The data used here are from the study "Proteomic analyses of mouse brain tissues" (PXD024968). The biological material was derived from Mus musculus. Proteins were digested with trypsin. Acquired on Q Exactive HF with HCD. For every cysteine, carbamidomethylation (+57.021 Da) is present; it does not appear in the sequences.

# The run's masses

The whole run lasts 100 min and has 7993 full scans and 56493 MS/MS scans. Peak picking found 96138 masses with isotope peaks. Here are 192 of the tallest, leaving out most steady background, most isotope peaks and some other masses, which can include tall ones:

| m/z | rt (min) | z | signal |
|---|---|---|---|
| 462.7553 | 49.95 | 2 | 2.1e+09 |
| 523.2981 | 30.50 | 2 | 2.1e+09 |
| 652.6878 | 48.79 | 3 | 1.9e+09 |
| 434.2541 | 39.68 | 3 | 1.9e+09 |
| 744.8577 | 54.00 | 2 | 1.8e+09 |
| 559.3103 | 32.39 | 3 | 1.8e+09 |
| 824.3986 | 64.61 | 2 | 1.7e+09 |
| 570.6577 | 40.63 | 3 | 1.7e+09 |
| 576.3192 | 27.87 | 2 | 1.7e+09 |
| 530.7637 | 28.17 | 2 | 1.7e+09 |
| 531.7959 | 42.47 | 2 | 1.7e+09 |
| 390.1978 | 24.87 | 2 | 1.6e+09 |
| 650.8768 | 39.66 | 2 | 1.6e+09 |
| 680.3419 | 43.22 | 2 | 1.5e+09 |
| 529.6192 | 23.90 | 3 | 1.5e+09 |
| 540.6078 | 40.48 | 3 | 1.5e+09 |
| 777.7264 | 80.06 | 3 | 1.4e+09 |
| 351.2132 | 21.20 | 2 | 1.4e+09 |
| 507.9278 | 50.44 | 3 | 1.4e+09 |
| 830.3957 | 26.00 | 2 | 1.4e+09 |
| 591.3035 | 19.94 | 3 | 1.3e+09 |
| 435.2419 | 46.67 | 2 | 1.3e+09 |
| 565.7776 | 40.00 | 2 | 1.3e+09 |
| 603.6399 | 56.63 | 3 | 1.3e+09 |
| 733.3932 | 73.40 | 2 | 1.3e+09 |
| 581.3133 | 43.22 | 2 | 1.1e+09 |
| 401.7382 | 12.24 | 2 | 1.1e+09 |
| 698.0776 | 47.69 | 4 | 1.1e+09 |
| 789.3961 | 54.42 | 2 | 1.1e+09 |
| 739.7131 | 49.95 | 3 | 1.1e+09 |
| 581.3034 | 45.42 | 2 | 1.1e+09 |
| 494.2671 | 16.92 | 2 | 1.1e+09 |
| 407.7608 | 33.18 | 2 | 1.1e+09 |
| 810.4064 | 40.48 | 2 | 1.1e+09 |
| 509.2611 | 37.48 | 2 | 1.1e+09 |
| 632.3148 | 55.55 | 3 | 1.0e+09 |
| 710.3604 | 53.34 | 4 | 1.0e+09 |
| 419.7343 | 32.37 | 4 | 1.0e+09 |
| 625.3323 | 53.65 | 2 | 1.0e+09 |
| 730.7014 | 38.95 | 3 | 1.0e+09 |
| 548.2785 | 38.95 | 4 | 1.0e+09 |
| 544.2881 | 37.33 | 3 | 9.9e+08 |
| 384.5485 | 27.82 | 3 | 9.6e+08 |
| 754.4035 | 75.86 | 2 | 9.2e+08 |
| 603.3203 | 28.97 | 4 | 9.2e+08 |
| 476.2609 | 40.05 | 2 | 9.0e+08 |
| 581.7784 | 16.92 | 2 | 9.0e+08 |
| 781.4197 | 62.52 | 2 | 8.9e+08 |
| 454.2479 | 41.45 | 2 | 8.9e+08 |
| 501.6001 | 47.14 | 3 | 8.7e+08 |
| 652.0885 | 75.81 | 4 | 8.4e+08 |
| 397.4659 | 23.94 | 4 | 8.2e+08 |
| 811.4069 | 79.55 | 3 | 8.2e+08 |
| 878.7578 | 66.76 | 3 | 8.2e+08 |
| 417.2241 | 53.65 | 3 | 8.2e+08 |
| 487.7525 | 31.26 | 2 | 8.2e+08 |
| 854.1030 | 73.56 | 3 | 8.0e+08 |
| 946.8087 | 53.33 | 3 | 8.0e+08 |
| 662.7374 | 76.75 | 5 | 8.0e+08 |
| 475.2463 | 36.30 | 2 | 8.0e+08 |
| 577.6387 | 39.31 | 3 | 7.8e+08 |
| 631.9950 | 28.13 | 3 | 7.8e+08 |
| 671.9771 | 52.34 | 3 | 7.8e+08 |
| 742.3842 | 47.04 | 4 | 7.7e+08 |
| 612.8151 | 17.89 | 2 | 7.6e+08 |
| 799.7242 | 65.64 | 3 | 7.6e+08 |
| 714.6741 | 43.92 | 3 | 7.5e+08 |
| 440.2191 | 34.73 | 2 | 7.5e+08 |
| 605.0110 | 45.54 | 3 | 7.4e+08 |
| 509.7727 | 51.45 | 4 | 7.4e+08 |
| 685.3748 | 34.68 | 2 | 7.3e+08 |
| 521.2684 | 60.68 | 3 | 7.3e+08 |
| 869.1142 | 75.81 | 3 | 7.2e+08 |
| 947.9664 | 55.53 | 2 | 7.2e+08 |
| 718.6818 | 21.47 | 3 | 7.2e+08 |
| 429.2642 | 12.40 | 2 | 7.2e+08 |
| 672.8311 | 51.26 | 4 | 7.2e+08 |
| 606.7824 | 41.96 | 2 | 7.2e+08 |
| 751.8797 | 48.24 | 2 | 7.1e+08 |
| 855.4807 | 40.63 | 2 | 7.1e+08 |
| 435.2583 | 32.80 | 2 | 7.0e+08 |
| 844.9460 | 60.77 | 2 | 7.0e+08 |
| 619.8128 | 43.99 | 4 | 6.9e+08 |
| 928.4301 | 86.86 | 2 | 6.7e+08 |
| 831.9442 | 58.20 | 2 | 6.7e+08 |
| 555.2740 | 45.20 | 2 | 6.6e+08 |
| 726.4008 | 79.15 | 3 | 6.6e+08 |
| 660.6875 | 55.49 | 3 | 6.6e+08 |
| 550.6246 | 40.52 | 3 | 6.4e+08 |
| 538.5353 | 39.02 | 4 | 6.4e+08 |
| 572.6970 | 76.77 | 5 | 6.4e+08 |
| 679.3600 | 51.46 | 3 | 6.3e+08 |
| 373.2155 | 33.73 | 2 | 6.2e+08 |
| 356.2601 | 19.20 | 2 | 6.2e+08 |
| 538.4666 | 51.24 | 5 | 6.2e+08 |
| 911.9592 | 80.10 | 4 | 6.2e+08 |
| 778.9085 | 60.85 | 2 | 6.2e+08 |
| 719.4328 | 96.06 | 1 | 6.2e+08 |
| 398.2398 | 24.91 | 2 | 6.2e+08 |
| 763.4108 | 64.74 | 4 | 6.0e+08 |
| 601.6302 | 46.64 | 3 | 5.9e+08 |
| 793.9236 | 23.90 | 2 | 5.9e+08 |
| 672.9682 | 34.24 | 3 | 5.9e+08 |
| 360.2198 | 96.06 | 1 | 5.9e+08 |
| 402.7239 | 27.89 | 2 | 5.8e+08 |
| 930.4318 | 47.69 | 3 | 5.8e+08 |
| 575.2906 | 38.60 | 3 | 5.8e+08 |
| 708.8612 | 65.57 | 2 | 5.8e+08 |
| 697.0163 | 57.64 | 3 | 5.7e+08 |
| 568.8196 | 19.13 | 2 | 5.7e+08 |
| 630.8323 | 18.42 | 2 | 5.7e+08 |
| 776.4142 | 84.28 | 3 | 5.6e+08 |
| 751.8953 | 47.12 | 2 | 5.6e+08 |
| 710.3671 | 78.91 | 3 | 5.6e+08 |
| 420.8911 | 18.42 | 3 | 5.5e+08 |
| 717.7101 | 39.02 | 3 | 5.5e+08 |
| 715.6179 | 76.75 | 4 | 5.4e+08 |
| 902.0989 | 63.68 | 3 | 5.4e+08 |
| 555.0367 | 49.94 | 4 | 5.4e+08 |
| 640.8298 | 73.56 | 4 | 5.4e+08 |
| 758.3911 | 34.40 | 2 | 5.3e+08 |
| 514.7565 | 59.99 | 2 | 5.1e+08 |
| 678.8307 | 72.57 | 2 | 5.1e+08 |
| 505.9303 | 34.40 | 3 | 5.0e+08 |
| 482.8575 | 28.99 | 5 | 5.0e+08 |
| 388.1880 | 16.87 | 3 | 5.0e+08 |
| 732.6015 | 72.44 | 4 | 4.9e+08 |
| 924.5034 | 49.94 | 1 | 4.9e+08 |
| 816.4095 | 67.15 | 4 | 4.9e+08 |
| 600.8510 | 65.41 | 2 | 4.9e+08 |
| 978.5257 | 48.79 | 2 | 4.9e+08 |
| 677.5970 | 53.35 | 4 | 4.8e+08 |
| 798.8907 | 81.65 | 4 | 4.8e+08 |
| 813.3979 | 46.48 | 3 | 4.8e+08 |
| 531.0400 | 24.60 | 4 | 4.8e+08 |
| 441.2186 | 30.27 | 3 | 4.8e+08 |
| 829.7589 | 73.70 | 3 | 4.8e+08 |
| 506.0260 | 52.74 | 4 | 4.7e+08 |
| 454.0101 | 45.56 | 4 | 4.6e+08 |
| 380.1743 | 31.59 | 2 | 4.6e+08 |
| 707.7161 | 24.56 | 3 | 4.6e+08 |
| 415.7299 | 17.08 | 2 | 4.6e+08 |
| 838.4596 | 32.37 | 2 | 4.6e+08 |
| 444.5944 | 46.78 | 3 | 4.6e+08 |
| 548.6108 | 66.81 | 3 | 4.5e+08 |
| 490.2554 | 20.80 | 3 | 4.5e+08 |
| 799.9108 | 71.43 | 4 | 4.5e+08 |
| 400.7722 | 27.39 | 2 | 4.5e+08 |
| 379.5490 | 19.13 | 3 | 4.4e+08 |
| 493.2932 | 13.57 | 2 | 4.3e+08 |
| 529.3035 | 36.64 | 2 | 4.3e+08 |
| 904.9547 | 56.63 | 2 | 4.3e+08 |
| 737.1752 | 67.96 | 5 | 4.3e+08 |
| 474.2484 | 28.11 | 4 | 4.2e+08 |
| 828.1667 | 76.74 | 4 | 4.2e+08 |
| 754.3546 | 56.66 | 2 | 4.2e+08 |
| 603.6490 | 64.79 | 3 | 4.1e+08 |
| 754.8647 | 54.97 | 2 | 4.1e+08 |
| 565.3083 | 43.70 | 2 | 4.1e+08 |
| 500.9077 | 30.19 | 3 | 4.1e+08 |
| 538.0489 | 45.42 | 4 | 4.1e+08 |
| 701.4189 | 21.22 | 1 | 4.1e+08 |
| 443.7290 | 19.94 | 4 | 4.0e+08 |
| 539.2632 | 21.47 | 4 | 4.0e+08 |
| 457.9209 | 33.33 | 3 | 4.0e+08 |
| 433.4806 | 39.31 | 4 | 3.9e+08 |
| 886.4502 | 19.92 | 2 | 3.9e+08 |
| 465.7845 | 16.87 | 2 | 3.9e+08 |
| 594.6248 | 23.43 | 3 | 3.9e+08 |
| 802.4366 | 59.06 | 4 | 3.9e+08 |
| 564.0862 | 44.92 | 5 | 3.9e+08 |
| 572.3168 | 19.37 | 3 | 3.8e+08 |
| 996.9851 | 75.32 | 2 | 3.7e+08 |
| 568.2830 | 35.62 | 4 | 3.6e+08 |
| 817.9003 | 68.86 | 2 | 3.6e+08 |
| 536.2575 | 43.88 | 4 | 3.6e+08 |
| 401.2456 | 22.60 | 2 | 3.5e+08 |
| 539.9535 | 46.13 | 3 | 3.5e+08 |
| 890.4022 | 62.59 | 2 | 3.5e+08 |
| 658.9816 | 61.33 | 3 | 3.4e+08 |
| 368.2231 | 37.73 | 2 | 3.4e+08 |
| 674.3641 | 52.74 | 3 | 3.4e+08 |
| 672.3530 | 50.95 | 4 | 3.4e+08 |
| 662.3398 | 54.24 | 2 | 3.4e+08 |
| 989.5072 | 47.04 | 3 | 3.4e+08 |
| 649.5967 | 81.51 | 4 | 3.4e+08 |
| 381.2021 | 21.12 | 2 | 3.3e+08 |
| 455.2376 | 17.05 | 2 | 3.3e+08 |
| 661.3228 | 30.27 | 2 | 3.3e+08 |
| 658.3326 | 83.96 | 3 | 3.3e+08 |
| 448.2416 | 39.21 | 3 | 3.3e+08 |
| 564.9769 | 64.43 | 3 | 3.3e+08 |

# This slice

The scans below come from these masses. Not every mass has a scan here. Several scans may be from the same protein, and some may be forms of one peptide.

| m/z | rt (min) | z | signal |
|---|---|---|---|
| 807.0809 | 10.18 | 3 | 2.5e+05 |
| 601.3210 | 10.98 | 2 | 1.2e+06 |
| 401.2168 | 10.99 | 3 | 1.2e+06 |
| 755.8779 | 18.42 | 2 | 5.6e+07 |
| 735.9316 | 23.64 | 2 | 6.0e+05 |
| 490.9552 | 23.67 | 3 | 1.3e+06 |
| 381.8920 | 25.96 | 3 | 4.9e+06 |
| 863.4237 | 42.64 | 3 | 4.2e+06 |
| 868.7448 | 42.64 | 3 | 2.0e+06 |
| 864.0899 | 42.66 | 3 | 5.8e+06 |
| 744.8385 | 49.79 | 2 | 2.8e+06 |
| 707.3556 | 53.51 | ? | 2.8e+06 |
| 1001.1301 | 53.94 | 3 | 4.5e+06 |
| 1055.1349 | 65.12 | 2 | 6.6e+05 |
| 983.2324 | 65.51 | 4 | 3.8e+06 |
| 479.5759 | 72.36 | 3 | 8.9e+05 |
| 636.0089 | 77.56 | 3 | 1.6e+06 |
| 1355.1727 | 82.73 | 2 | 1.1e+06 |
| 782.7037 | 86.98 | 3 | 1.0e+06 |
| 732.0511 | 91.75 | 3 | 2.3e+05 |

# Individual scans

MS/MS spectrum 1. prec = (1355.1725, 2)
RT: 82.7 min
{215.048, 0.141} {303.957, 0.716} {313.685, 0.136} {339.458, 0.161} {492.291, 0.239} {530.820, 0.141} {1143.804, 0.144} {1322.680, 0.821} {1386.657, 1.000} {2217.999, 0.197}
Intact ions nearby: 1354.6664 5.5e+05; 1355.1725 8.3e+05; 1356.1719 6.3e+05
Best match: EVRVEESTQVGGDPFPAVFGDFLGR selected as M+1 (uncertain, 60%) or none of these (uncertain, 40%)
Source protein: Filamin-C (Flnc, Q8VHX6), if the peptide is right
Marked peaks: 492.291 y4, 1322.680 y12, 1386.657 b13

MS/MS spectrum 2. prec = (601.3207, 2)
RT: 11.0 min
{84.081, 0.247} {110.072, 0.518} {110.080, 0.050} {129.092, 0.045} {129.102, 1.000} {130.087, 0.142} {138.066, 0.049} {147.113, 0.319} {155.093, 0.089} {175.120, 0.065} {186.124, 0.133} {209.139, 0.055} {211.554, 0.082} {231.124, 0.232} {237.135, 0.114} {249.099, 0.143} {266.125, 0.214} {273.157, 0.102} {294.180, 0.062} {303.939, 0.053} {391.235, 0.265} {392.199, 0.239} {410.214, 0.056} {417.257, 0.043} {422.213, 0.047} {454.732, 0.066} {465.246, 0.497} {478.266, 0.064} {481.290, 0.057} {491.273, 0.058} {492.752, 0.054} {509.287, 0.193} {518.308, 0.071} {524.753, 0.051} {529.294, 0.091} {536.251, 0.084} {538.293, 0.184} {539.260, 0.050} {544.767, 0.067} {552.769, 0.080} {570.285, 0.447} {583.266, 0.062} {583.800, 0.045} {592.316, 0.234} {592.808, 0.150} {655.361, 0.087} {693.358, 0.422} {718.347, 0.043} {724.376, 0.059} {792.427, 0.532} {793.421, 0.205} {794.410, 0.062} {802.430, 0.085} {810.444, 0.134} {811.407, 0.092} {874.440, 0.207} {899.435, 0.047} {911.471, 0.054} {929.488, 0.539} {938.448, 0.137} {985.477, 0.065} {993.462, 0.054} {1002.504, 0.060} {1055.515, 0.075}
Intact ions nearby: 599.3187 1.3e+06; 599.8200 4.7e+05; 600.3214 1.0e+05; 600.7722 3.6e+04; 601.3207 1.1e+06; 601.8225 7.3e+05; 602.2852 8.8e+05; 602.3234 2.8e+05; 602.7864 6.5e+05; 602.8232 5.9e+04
Best match: SGKHVTNSPFK (secure, 99%)
Source protein: Filamin-C (Flnc, Q8VHX6)
Marked peaks: 84.081 imm(K-NH3), 110.072 imm(H), 129.102 y1-H2O, 130.087 y1-NH3, 147.113 y1, 186.124 int. GK, 209.139 int. HV-CO, 237.135 int. HV, 273.157 b3, 294.180 y2, 391.235 y3, 410.214 b4, 454.732 b9(2+), 465.246 y8(2+), 478.266 y4, 481.290 a5, 491.273 b5-H2O, 509.287 b5, 529.294 y9(2+), 592.316 y5, 592.808 precursor-NH3(2+), 693.358 y6, 724.376 b7, 792.427 y7, 811.407 b8, 911.471 y8-H2O, 929.488 y8

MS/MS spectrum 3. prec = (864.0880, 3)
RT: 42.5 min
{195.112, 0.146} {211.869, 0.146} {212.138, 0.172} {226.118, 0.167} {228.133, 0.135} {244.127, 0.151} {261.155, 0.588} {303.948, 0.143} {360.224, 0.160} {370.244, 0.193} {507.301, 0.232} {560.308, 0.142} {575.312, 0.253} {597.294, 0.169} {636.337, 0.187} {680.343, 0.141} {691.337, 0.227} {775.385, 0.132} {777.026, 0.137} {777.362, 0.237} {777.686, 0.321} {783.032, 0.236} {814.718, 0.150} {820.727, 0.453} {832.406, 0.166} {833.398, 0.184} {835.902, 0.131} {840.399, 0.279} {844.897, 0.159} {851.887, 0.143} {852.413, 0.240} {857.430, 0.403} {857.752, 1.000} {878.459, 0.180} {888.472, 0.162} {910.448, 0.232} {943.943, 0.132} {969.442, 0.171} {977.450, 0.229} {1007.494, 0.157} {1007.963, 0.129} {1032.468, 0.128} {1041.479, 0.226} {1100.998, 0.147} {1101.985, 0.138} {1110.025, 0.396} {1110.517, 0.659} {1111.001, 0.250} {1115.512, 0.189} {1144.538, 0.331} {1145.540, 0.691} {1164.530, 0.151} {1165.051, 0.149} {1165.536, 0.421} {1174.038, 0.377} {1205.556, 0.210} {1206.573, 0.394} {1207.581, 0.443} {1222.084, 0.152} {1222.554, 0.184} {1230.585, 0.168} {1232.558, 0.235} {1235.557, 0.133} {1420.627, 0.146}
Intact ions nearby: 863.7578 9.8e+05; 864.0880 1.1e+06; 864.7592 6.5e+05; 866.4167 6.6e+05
Best match: KIQHELEEAEERADIAESQVNK with an aluminium ion in place of three protons (+23.958 Da) (unlocalised) (uncertain, 45%) or KLQHELEEAEERADIAESQVNK with an aluminium ion in place of three protons (+23.958 Da); the site is not settled (uncertain, 45%)
Source protein: Myosin-4 (Myh4, Q5SX39) (or a close relative)
Marked peaks (top candidate): 244.127 y2-NH3, 261.155 y2, 360.224 y3, 370.244 b3, 507.301 b4, 575.312 y5, 636.337 b5, 775.385 y7, 851.887 b14(2+), 878.459 b7, 888.472 y8, 943.943 b16(2+), 969.442 y17-NH3(2+), 1007.494 b8, 1101.985 y19-H2O(2+), 1111.001 y19(2+), 1165.536 b20(2+), 1207.581 b10, 1222.554 b21(2+)

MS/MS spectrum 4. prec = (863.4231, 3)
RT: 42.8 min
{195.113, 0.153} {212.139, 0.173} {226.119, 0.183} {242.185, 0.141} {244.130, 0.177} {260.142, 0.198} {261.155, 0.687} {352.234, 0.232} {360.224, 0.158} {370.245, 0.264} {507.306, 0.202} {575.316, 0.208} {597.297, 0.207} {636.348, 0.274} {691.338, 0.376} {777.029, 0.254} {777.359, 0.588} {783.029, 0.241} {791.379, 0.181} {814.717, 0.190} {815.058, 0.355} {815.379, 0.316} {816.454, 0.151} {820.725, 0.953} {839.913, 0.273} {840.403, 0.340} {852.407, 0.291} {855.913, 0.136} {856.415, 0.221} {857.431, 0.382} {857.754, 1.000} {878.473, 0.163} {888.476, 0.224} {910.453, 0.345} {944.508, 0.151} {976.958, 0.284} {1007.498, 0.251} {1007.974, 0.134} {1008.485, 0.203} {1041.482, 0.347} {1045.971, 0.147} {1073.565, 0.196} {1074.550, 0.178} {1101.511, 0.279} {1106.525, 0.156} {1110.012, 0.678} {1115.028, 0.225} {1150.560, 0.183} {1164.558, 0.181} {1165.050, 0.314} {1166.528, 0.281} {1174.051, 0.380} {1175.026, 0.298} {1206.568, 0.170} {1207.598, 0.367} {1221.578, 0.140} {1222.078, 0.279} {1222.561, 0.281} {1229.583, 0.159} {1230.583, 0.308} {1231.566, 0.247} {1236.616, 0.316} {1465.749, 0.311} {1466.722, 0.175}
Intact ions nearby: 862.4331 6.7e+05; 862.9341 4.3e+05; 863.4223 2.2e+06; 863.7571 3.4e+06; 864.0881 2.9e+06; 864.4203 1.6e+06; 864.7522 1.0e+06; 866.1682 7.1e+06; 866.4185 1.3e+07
Best match: KIQHELEEAEERADIAESQVNK plus a sodium ion in place of a proton (+21.982 Da), site not determined (uncertain, 45%) or KLQHELEEAEERADIAESQVNK, carrying a sodium ion in place of a proton (+21.982 Da) at an undetermined site (uncertain, 45%)
Source protein: Myosin-4 (Myh4, Q5SX39) (or a close relative)
Marked peaks (top candidate): 242.185 b2, 244.130 y2-NH3, 261.155 y2, 352.234 b3-H2O, 360.224 y3, 370.245 b3, 507.306 b4, 575.316 y5, 636.348 b5, 691.338 y12(2+), 783.029 y20(3+), 791.379 y14(2+), 820.725 y21(3+), 857.431 precursor-H2O(3+), 857.754 precursor-NH3(3+), 878.473 b7, 888.476 y8, 976.958 y17(2+), 1041.482 y18(2+), 1074.550 y10, 1101.511 y19-NH3(2+), 1106.525 b19-NH3(2+), 1110.012 y19(2+), 1115.028 b19(2+), 1164.558 b20(2+), 1165.050 y20-H2O(2+), 1174.051 y20(2+), 1207.598 b10, 1221.578 b21(2+), 1222.078 y21-NH3(2+), 1230.583 y21(2+)

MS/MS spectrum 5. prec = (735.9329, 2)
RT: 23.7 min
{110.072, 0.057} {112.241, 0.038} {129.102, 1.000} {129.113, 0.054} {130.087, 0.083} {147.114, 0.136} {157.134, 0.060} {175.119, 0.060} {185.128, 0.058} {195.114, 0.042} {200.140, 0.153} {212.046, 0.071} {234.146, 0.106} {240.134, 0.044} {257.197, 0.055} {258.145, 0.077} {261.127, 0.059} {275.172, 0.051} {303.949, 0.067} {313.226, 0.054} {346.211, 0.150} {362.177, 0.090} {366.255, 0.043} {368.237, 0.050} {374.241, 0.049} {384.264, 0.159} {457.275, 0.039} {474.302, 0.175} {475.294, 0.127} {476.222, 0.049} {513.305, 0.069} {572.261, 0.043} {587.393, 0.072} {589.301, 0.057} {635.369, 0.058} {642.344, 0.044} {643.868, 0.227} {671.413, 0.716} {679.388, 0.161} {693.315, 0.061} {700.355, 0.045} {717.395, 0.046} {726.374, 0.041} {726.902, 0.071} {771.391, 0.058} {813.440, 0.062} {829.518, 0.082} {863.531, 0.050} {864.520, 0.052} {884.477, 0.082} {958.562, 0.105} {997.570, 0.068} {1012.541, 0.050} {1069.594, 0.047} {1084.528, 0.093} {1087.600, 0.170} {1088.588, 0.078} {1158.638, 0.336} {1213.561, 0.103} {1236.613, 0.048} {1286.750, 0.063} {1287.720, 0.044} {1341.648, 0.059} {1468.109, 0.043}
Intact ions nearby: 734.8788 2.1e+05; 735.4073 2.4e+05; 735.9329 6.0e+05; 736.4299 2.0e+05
Best match: IAKAEEELIKAQK (secure, 99%)
Source protein: a variant or close relative of Myc box-dependent-interacting protein 1 (Bin1, O08539)
Marked peaks: 129.102 y1-H2O, 130.087 y1-NH3, 147.114 y1, 157.134 a2, 185.128 b2, 200.140 int. AK, 258.145 y2-NH3, 275.172 y2, 313.226 b3, 346.211 y3, 366.255 b4-H2O, 384.264 b4, 457.275 y4-NH3, 474.302 y4, 513.305 b5, 587.393 y5, 642.344 b6, 643.868 y11(2+), 679.388 y12(2+), 771.391 b7, 829.518 y7, 884.477 b8, 958.562 y8, 997.570 b9, 1069.594 y9-H2O, 1087.600 y9, 1158.638 y10, 1286.750 y11

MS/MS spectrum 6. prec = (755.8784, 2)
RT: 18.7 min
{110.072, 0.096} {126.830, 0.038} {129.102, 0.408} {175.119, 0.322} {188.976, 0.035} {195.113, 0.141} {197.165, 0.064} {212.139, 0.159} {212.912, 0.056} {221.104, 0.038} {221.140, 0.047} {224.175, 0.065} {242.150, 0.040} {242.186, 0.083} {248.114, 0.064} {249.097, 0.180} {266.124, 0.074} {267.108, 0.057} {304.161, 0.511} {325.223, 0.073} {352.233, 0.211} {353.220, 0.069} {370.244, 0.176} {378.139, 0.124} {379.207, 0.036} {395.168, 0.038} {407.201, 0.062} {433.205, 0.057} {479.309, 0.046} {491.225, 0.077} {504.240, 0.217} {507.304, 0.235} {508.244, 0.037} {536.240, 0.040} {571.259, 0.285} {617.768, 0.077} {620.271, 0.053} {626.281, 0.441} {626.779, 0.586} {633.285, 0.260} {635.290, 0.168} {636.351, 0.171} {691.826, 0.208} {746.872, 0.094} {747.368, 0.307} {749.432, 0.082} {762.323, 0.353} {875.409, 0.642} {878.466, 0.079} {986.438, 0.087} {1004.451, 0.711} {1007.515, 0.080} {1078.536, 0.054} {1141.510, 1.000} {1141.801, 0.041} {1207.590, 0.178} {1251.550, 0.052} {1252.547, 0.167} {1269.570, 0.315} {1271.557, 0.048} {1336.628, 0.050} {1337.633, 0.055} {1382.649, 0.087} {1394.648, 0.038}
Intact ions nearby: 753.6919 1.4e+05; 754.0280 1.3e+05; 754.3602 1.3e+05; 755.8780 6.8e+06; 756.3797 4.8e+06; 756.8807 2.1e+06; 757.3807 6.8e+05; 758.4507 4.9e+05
Best match: KIQHELEEAEER (uncertain, 50%) or KLQHELEEAEER (uncertain, 50%)
Source protein: Myosin-4 (Myh4, Q5SX39) (or a close relative)
Marked peaks (top candidate): 110.072 imm(H), 175.119 y1, 224.175 b2-H2O, 242.150 int. IQ, 242.186 b2, 249.097 int. HE-H2O, 266.124 int. QH, 267.108 int. HE, 304.161 y2, 352.233 b3-H2O, 353.220 b3-NH3, 370.244 b3, 379.207 int. IQH, 395.168 int. QHE, 433.205 y3, 479.309 a4, 504.240 y4, 507.304 b4, 571.259 y9(2+), 626.281 y10-H2O(2+), 626.779 y10-NH3(2+), 633.285 y5, 635.290 y10(2+), 636.351 b5, 691.826 y11(2+), 746.872 precursor-H2O(2+), 747.368 precursor-NH3(2+), 749.432 b6, 762.323 y6, 875.409 y7, 878.466 b7, 986.438 y8-H2O, 1004.451 y8, 1007.515 b8, 1141.510 y9, 1207.590 b10, 1251.550 y10-H2O, 1252.547 y10-NH3, 1269.570 y10, 1336.628 b11, 1337.633 b11 isotope, 1382.649 y11

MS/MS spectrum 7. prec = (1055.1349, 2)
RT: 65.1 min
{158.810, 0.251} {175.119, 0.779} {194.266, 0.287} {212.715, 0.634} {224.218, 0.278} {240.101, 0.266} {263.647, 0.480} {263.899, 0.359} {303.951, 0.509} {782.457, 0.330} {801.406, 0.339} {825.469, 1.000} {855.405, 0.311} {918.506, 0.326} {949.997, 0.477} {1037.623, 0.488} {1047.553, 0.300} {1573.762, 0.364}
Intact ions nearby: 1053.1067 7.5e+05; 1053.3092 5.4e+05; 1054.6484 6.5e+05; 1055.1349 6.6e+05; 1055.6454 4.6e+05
Best match: unidentified

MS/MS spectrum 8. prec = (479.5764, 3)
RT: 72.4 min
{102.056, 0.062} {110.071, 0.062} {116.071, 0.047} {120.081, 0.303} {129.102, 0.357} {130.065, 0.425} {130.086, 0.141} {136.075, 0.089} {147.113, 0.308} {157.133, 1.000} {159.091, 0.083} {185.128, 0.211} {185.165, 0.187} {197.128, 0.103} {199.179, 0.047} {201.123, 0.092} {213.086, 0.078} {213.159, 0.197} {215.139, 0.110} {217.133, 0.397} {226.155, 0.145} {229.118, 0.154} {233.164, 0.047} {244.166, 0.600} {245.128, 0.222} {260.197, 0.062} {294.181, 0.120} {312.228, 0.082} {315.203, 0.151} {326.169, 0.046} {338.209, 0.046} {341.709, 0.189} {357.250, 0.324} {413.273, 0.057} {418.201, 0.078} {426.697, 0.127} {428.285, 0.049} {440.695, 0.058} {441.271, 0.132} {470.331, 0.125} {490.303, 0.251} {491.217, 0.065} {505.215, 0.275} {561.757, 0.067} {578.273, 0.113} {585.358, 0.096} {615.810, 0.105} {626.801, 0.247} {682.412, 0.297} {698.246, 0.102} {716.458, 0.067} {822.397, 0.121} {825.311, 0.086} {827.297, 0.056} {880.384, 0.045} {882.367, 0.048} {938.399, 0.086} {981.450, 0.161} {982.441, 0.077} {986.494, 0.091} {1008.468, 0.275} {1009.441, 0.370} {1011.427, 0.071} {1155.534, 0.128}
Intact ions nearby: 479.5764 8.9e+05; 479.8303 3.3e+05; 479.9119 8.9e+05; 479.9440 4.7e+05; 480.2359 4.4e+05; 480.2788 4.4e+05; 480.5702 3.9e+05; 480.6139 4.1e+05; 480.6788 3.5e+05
Best match: ALPFWNEEIAPK and a sodium ion in place of a proton (+21.982 Da), position not fixed by the fragments (probable, 90%)
Source protein: Phosphoglycerate mutase 2 (Pgam2, O70250)
Marked peaks: 102.056 imm(E), 120.081 imm(F), 129.102 y1-H2O, 130.086 y1-NH3, 147.113 y1, 157.133 a2, 159.091 imm(W), 185.128 b2, 226.155 y2-H2O, 244.166 y2, 315.203 y3, 418.201 y10(3+), 428.285 y4, 578.273 y9(2+), 626.801 y10(2+), 822.397 y7, 825.311 int. PFWNE[+21.9819]E, 880.384 b7, 1008.468 y8, 1009.441 b8, 1155.534 y9

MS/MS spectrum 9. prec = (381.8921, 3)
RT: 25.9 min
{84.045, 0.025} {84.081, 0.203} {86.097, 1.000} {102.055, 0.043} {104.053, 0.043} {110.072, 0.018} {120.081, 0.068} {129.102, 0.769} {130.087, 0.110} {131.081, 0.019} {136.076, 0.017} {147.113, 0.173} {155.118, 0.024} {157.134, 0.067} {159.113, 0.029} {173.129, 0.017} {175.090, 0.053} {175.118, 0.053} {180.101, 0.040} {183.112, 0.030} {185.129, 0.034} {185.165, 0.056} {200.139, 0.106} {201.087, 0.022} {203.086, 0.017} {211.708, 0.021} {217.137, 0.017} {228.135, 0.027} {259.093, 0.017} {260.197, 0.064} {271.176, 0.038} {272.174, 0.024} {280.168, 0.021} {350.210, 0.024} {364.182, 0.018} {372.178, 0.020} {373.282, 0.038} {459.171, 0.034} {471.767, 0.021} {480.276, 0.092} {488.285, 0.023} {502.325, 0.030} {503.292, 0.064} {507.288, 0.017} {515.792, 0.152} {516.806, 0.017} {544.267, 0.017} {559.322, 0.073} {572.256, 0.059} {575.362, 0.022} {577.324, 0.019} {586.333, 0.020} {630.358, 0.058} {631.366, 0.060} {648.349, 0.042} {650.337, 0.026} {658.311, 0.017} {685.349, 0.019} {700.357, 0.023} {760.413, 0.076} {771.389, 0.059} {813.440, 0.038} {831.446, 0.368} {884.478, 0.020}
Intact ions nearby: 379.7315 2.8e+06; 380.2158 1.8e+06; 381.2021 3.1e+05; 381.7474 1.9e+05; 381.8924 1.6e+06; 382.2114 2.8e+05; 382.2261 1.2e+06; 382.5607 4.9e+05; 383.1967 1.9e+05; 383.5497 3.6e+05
Against scan 5, the neutral mass is about 327.20 Da lighter. Recurring here: that scan's b2, b7, b8 and y1. Moved by the same mass: that scan's y5 to 260.197 (y2 here), y7 to 502.325 (y4 here), y8 to 631.366 (y5 here), y9 to 760.413 (y6 here), y10 to 831.446 (y7 here).
Best match: IAKAEEELIK (secure, 99%)
Source protein: a variant or close relative of Myc box-dependent-interacting protein 1 (Bin1, O08539)
Marked peaks: 84.045 imm(E-H2O), 84.081 imm(K-NH3), 86.097 imm(L/I), 102.055 imm(E), 129.102 y1-H2O, 130.087 y1-NH3, 147.113 y1, 157.134 a2, 185.129 b2, 200.139 int. AK, 201.087 int. AE, 259.093 int. EE, 260.197 y2, 271.176 int. AKA, 372.178 int. EEL, 373.282 y3, 459.171 int. AEEE, 480.276 y8(2+), 502.325 y4, 515.792 y9(2+), 631.366 y5, 760.413 y6, 771.389 b7, 813.440 y7-H2O, 831.446 y7, 884.478 b8

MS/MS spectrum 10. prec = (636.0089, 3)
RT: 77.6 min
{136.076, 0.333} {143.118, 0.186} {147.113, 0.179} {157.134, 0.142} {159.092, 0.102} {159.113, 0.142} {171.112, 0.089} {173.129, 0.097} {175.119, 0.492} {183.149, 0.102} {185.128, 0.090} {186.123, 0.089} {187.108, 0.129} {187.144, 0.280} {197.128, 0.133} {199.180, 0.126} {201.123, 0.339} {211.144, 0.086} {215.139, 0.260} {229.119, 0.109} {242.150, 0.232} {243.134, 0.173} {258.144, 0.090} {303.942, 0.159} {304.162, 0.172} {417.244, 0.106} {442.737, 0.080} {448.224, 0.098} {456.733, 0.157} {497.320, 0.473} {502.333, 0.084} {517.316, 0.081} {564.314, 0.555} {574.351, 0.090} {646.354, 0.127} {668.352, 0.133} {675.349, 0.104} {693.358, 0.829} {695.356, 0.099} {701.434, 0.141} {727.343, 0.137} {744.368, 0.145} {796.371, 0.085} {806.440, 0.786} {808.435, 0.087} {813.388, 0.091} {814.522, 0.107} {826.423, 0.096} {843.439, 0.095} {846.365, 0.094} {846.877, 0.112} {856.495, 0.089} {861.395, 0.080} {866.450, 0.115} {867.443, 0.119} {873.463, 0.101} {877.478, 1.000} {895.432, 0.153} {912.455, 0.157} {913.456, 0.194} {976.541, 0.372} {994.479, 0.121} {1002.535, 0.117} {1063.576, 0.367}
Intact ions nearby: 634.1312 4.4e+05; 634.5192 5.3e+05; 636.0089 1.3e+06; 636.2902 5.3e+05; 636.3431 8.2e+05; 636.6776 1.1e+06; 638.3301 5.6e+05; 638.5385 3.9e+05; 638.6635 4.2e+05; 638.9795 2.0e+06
Best match: QMKLENVSVALEFLER (secure, 99%)
Source protein: Filamin-C (Flnc, Q8VHX6)
Marked peaks: 143.118 int. VA-CO, 157.134 int. AL-CO, 159.113 int. VS-CO, 171.112 int. VA, 175.119 y1, 185.128 int. AL, 187.108 int. VS, 215.139 int. LE-CO, 243.134 int. LE, 258.144 int. SVA, 304.162 y2, 417.244 y3, 456.733 b8-H2O(2+), 564.314 y4, 675.349 y5-H2O, 693.358 y5, 727.343 b6-NH3, 744.368 b6, 806.440 y6, 843.439 b7, 866.450 b15(2+), 877.478 y7, 912.455 b8-H2O, 976.541 y8, 1063.576 y9

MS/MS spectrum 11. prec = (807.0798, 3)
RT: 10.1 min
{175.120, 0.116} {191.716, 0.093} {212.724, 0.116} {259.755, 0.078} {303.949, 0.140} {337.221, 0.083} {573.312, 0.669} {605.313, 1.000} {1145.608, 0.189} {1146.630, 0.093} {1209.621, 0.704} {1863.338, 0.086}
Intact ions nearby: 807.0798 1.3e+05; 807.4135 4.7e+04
Best match: VLAGDPQNISDVDAFNLLLEM[+15.9949]K selected as M+1 (uncertain, 50%) or AGLECSDIEKAVELMCLVPKR selected as M+1 (outside chance, 15%) or none of these (outside chance, 35%)
Source protein: TraB domain-containing protein (Trabd, Q99JY4), if the peptide is right
Marked peaks (top candidate): 573.312 y10-CH4SO(2+), 605.313 y10(2+), 1209.621 b12

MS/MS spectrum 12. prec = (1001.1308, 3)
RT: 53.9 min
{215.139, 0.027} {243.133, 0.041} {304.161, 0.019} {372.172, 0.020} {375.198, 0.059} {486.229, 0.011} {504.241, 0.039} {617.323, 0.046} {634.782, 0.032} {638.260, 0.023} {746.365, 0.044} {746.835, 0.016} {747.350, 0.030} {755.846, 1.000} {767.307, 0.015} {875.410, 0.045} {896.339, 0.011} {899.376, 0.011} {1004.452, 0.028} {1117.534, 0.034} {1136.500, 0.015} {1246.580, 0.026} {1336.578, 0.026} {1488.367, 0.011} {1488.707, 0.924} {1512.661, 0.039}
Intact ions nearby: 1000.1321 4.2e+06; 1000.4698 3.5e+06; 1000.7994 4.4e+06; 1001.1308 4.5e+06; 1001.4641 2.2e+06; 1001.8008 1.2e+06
Best match: unknown

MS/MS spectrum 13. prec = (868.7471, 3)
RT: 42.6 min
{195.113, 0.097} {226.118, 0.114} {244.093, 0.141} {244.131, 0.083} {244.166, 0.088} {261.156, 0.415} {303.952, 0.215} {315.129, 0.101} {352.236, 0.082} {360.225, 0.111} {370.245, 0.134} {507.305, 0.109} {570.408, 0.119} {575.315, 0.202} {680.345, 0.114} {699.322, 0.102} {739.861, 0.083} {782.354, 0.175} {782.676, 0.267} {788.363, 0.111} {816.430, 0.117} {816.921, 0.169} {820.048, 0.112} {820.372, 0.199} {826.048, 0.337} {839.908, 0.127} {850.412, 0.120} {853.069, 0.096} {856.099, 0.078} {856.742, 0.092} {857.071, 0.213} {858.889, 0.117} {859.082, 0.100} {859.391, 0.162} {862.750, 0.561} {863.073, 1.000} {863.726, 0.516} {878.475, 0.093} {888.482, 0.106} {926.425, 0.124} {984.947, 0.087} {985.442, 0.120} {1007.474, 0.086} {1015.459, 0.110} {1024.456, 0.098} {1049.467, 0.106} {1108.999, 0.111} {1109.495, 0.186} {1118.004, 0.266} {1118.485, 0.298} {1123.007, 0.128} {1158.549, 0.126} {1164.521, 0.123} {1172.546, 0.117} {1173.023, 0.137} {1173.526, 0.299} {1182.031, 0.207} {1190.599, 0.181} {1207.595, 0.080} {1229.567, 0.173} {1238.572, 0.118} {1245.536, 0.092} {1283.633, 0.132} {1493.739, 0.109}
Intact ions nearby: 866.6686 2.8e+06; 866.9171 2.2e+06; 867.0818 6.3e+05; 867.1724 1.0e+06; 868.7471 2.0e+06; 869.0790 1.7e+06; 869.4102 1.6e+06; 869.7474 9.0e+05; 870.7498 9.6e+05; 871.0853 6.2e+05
Best match: KIQHELEEAEERADIAESQVNK plus a potassium ion in place of a proton (+37.956 Da), site not determined (uncertain, 45%) or KLQHELEEAEERADIAESQVNK with a potassium ion in place of a proton (+37.956 Da) (unlocalised) (uncertain, 45%)
Source protein: Myosin-4 (Myh4, Q5SX39) (or a close relative)
Marked peaks (top candidate): 244.131 y2-NH3, 261.156 y2, 352.236 b3-H2O, 360.225 y3, 370.245 b3, 507.305 b4, 575.315 y5, 680.345 y12(2+), 826.048 y21(3+), 858.889 b14(2+), 859.391 b14(2+) isotope, 862.750 precursor-H2O(3+), 863.073 precursor-NH3(3+), 878.475 b7, 888.482 y8, 984.947 y17(2+), 985.442 y17(2+) isotope, 1015.459 b17(2+), 1049.467 y18(2+), 1108.999 y19-H2O(2+), 1109.495 y19-NH3(2+), 1118.004 y19(2+), 1123.007 b19(2+), 1172.546 b20(2+), 1173.023 y20-H2O(2+), 1173.526 y20-NH3(2+), 1182.031 y20(2+), 1229.567 b21(2+), 1238.572 y21(2+), 1245.536 b10

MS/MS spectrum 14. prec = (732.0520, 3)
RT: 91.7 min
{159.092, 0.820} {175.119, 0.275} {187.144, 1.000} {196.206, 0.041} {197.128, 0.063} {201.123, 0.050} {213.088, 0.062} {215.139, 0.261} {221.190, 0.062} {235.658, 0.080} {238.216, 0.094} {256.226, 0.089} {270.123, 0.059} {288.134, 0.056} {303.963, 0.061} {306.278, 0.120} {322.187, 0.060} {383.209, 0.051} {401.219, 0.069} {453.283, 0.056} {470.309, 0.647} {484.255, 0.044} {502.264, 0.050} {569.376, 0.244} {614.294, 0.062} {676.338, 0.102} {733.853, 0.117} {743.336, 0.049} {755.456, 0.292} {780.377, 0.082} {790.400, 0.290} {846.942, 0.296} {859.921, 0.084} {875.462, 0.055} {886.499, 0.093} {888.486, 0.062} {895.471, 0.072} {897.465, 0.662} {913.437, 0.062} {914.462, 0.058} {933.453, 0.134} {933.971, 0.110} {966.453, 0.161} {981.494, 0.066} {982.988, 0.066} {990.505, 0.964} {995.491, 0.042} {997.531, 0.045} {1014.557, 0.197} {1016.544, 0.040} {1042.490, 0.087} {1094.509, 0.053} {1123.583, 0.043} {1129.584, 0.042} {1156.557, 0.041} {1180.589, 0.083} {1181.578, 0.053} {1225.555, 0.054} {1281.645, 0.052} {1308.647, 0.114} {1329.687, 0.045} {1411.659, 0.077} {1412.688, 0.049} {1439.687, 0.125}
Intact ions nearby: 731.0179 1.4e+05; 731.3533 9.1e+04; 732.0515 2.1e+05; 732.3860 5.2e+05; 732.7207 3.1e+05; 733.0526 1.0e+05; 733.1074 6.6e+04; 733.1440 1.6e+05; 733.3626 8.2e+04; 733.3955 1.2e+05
Best match: TLWTILDVTDQMWVPVVR + a sodium ion in place of a proton (+21.982 Da) (site open) (probable, 90%)
Source protein: Phosphoglycerate mutase 2 (Pgam2, O70250)
Marked peaks: 159.092 imm(W), 175.119 y1, 187.144 a2, 197.128 b2-H2O, 201.123 int. VT, 215.139 b2, 235.658 y4(2+), 270.123 int. WT-H2O, 288.134 int. WT, 383.209 b3-H2O, 401.219 b3, 453.283 y4-NH3, 470.309 y4, 484.255 b4-H2O, 502.264 b4, 569.376 y5, 733.853 y12(2+), 755.456 y6, 790.400 y13(2+), 846.942 y14(2+), 886.499 y7, 897.465 y15(2+), 981.494 y16-H2O(2+), 990.505 y16(2+), 997.531 y8-NH3, 1014.557 y8, 1129.584 y9, 1180.589 b10, 1308.647 b11, 1329.687 y11, 1439.687 b12

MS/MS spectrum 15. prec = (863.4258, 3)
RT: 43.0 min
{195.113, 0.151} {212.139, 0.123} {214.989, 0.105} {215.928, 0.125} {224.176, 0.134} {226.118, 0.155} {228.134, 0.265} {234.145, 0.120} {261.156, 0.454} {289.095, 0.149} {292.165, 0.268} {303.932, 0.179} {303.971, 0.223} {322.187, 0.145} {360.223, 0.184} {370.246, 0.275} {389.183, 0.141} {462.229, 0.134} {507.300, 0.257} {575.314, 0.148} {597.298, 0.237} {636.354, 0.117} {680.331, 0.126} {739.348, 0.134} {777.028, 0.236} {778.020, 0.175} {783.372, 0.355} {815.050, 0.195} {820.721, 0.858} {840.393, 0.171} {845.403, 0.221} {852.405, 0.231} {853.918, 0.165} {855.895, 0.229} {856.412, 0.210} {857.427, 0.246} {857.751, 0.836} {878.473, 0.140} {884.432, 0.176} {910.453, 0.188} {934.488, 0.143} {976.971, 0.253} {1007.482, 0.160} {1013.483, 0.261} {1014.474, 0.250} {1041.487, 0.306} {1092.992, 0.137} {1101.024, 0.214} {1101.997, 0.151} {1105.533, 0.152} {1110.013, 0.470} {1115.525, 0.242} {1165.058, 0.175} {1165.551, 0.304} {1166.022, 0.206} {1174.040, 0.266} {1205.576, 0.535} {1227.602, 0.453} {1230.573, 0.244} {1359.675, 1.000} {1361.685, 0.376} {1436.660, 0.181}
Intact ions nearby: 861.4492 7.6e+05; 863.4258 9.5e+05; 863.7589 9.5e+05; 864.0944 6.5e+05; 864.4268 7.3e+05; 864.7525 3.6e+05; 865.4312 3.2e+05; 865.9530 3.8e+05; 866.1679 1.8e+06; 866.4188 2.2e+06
Best match: KIQHELEEAEERADIAESQVNK with a sodium ion in place of a proton (+21.982 Da); the site is not settled (outside chance, 20%) or KLQHELEEAEERADIAESQVNK + a sodium ion in place of a proton (+21.982 Da) (site open) (outside chance, 20%) or none of these (uncertain, 60%)
Source protein: Myosin-4 (Myh4, Q5SX39) (or a close relative), if the peptide is right
Marked peaks (top candidate): 224.176 b2-H2O, 228.134 int. QV, 261.156 y2, 360.223 y3, 370.246 b3, 507.300 b4, 575.314 y5, 636.354 b5, 820.721 y21(3+), 855.895 y15(2+), 857.427 precursor-H2O(3+), 857.751 precursor-NH3(3+), 878.473 b7, 976.971 y17(2+), 1007.482 b17(2+), 1041.487 y18(2+), 1101.024 y19-H2O(2+), 1110.013 y19(2+), 1165.058 y20-H2O(2+), 1165.551 y20-NH3(2+), 1174.040 y20(2+), 1230.573 y21(2+), 1359.675 y12

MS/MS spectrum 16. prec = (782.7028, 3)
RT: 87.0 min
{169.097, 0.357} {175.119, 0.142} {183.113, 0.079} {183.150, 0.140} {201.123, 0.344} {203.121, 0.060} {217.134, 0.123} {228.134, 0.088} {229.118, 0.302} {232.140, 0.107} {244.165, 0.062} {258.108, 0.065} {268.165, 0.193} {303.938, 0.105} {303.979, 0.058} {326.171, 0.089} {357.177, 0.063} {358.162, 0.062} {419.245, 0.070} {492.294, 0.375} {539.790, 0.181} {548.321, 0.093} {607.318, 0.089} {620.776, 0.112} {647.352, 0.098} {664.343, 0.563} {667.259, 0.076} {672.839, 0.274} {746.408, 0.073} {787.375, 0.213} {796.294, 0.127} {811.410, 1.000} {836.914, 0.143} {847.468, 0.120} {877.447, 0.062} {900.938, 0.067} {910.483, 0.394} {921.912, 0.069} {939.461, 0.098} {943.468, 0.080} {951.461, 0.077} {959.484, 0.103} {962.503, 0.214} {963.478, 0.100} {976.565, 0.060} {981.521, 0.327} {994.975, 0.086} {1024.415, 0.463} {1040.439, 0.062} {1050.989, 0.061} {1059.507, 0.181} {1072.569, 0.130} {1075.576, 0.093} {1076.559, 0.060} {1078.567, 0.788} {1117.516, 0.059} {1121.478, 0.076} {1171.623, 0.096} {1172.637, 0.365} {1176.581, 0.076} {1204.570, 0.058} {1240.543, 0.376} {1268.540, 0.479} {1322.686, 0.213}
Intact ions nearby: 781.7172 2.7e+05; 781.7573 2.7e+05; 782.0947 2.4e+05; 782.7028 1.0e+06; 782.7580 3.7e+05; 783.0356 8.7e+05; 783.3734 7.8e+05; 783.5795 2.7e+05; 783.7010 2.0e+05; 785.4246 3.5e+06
Best match: VEESTQVGGDPFPAVFGDFLGR, carrying a sodium ion in place of a proton (+21.982 Da) at an undetermined site (probable, 90%)
Source protein: Filamin-C (Flnc, Q8VHX6)
Marked peaks: 169.097 int. PA, 175.119 y1, 201.123 a2, 228.134 int. QV, 229.118 b2, 232.140 y2, 268.165 int. PAV, 358.162 b3, 492.294 y4, 539.790 y10(2+), 607.318 y5, 664.343 y6, 787.375 y15(2+), 811.410 y7, 836.914 y16(2+), 900.938 y17(2+), 910.483 y8, 951.461 y18(2+), 981.521 y9, 994.975 y19(2+), 1024.415 b10, 1050.989 y20-NH3(2+), 1059.507 y20(2+), 1078.567 y10, 1121.478 b11, 1240.543 a12, 1268.540 b12, 1322.686 y12

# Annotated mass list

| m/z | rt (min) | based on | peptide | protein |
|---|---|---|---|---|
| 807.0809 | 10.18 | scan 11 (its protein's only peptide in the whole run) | VLAGDPQNISDVDAFNLLLEM[+15.9949]K selected as M+1 (uncertain) | Trabd, if the peptide is right (rests on one peptide) |
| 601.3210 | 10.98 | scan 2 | SGKHVTNSPFK | Flnc |
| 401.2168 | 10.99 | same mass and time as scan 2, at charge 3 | SGKHVTNSPFK | Flnc |
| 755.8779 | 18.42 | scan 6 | KIQHELEEAEER (I or L uncertain) | Myh4 (or a close relative) |
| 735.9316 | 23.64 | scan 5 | IAKAEEELIKAQK | a variant or close relative of Bin1 |
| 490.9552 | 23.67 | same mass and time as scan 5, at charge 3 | IAKAEEELIKAQK | a variant or close relative of Bin1 |
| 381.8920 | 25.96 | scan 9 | IAKAEEELIK | a variant or close relative of Bin1 |
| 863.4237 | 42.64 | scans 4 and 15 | KIQHELEEAEERADIAESQVNK with a sodium ion in place of a proton (+21.982 Da); the site is not settled (I or L uncertain) | Myh4 (or a close relative) |
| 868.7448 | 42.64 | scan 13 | KIQHELEEAEERADIAESQVNK and a potassium ion in place of a proton (+37.956 Da), position not fixed by the fragments (I or L uncertain) | Myh4 (or a close relative) |
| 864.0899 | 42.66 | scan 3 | KIQHELEEAEERADIAESQVNK with an aluminium ion in place of three protons (+23.958 Da) (unlocalised) (I or L uncertain) | Myh4 (or a close relative) |
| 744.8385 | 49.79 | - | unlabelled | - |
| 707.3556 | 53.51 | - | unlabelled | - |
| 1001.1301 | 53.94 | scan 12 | unlabelled | - |
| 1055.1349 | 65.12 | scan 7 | unlabelled | - |
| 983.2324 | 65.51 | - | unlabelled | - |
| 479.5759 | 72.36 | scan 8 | ALPFWNEEIAPK with a sodium ion in place of a proton (+21.982 Da) (unlocalised) | Pgam2 |
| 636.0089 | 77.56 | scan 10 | QMKLENVSVALEFLER | Flnc |
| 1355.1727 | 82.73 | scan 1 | EVRVEESTQVGGDPFPAVFGDFLGR selected as M+1 (uncertain) | Flnc, if the peptide is right |
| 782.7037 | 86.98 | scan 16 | VEESTQVGGDPFPAVFGDFLGR + a sodium ion in place of a proton (+21.982 Da) (site open) | Flnc |
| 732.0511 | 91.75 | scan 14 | TLWTILDVTDQMWVPVVR + a sodium ion in place of a proton (+21.982 Da) (site open) | Pgam2 |

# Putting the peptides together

- Scans 2, 10 and 16: 3 peptides of Filamin-C (Flnc, Q8VHX6). These scans cover residues 95-110, 2021-2031 and 2208-2229 of its 2726 residues. Scan 1 may belong here too.
- Scans 3, 4, 6 and 13: 2 peptides of Myosin-4 (Myh4, Q5SX39). These scans cover residues 1902-1923 of its 1939 residues. Each could also come from a close relative. Scan 15 may belong here too.
- Scans 5 and 9: 2 peptides of Myc box-dependent-interacting protein 1 (Bin1, O08539) or of its close relatives.
- Scans 8 and 14: 2 peptides of Phosphoglycerate mutase 2 (Pgam2, O70250). These scans cover residues 66-83 and 163-174 of its 253 residues.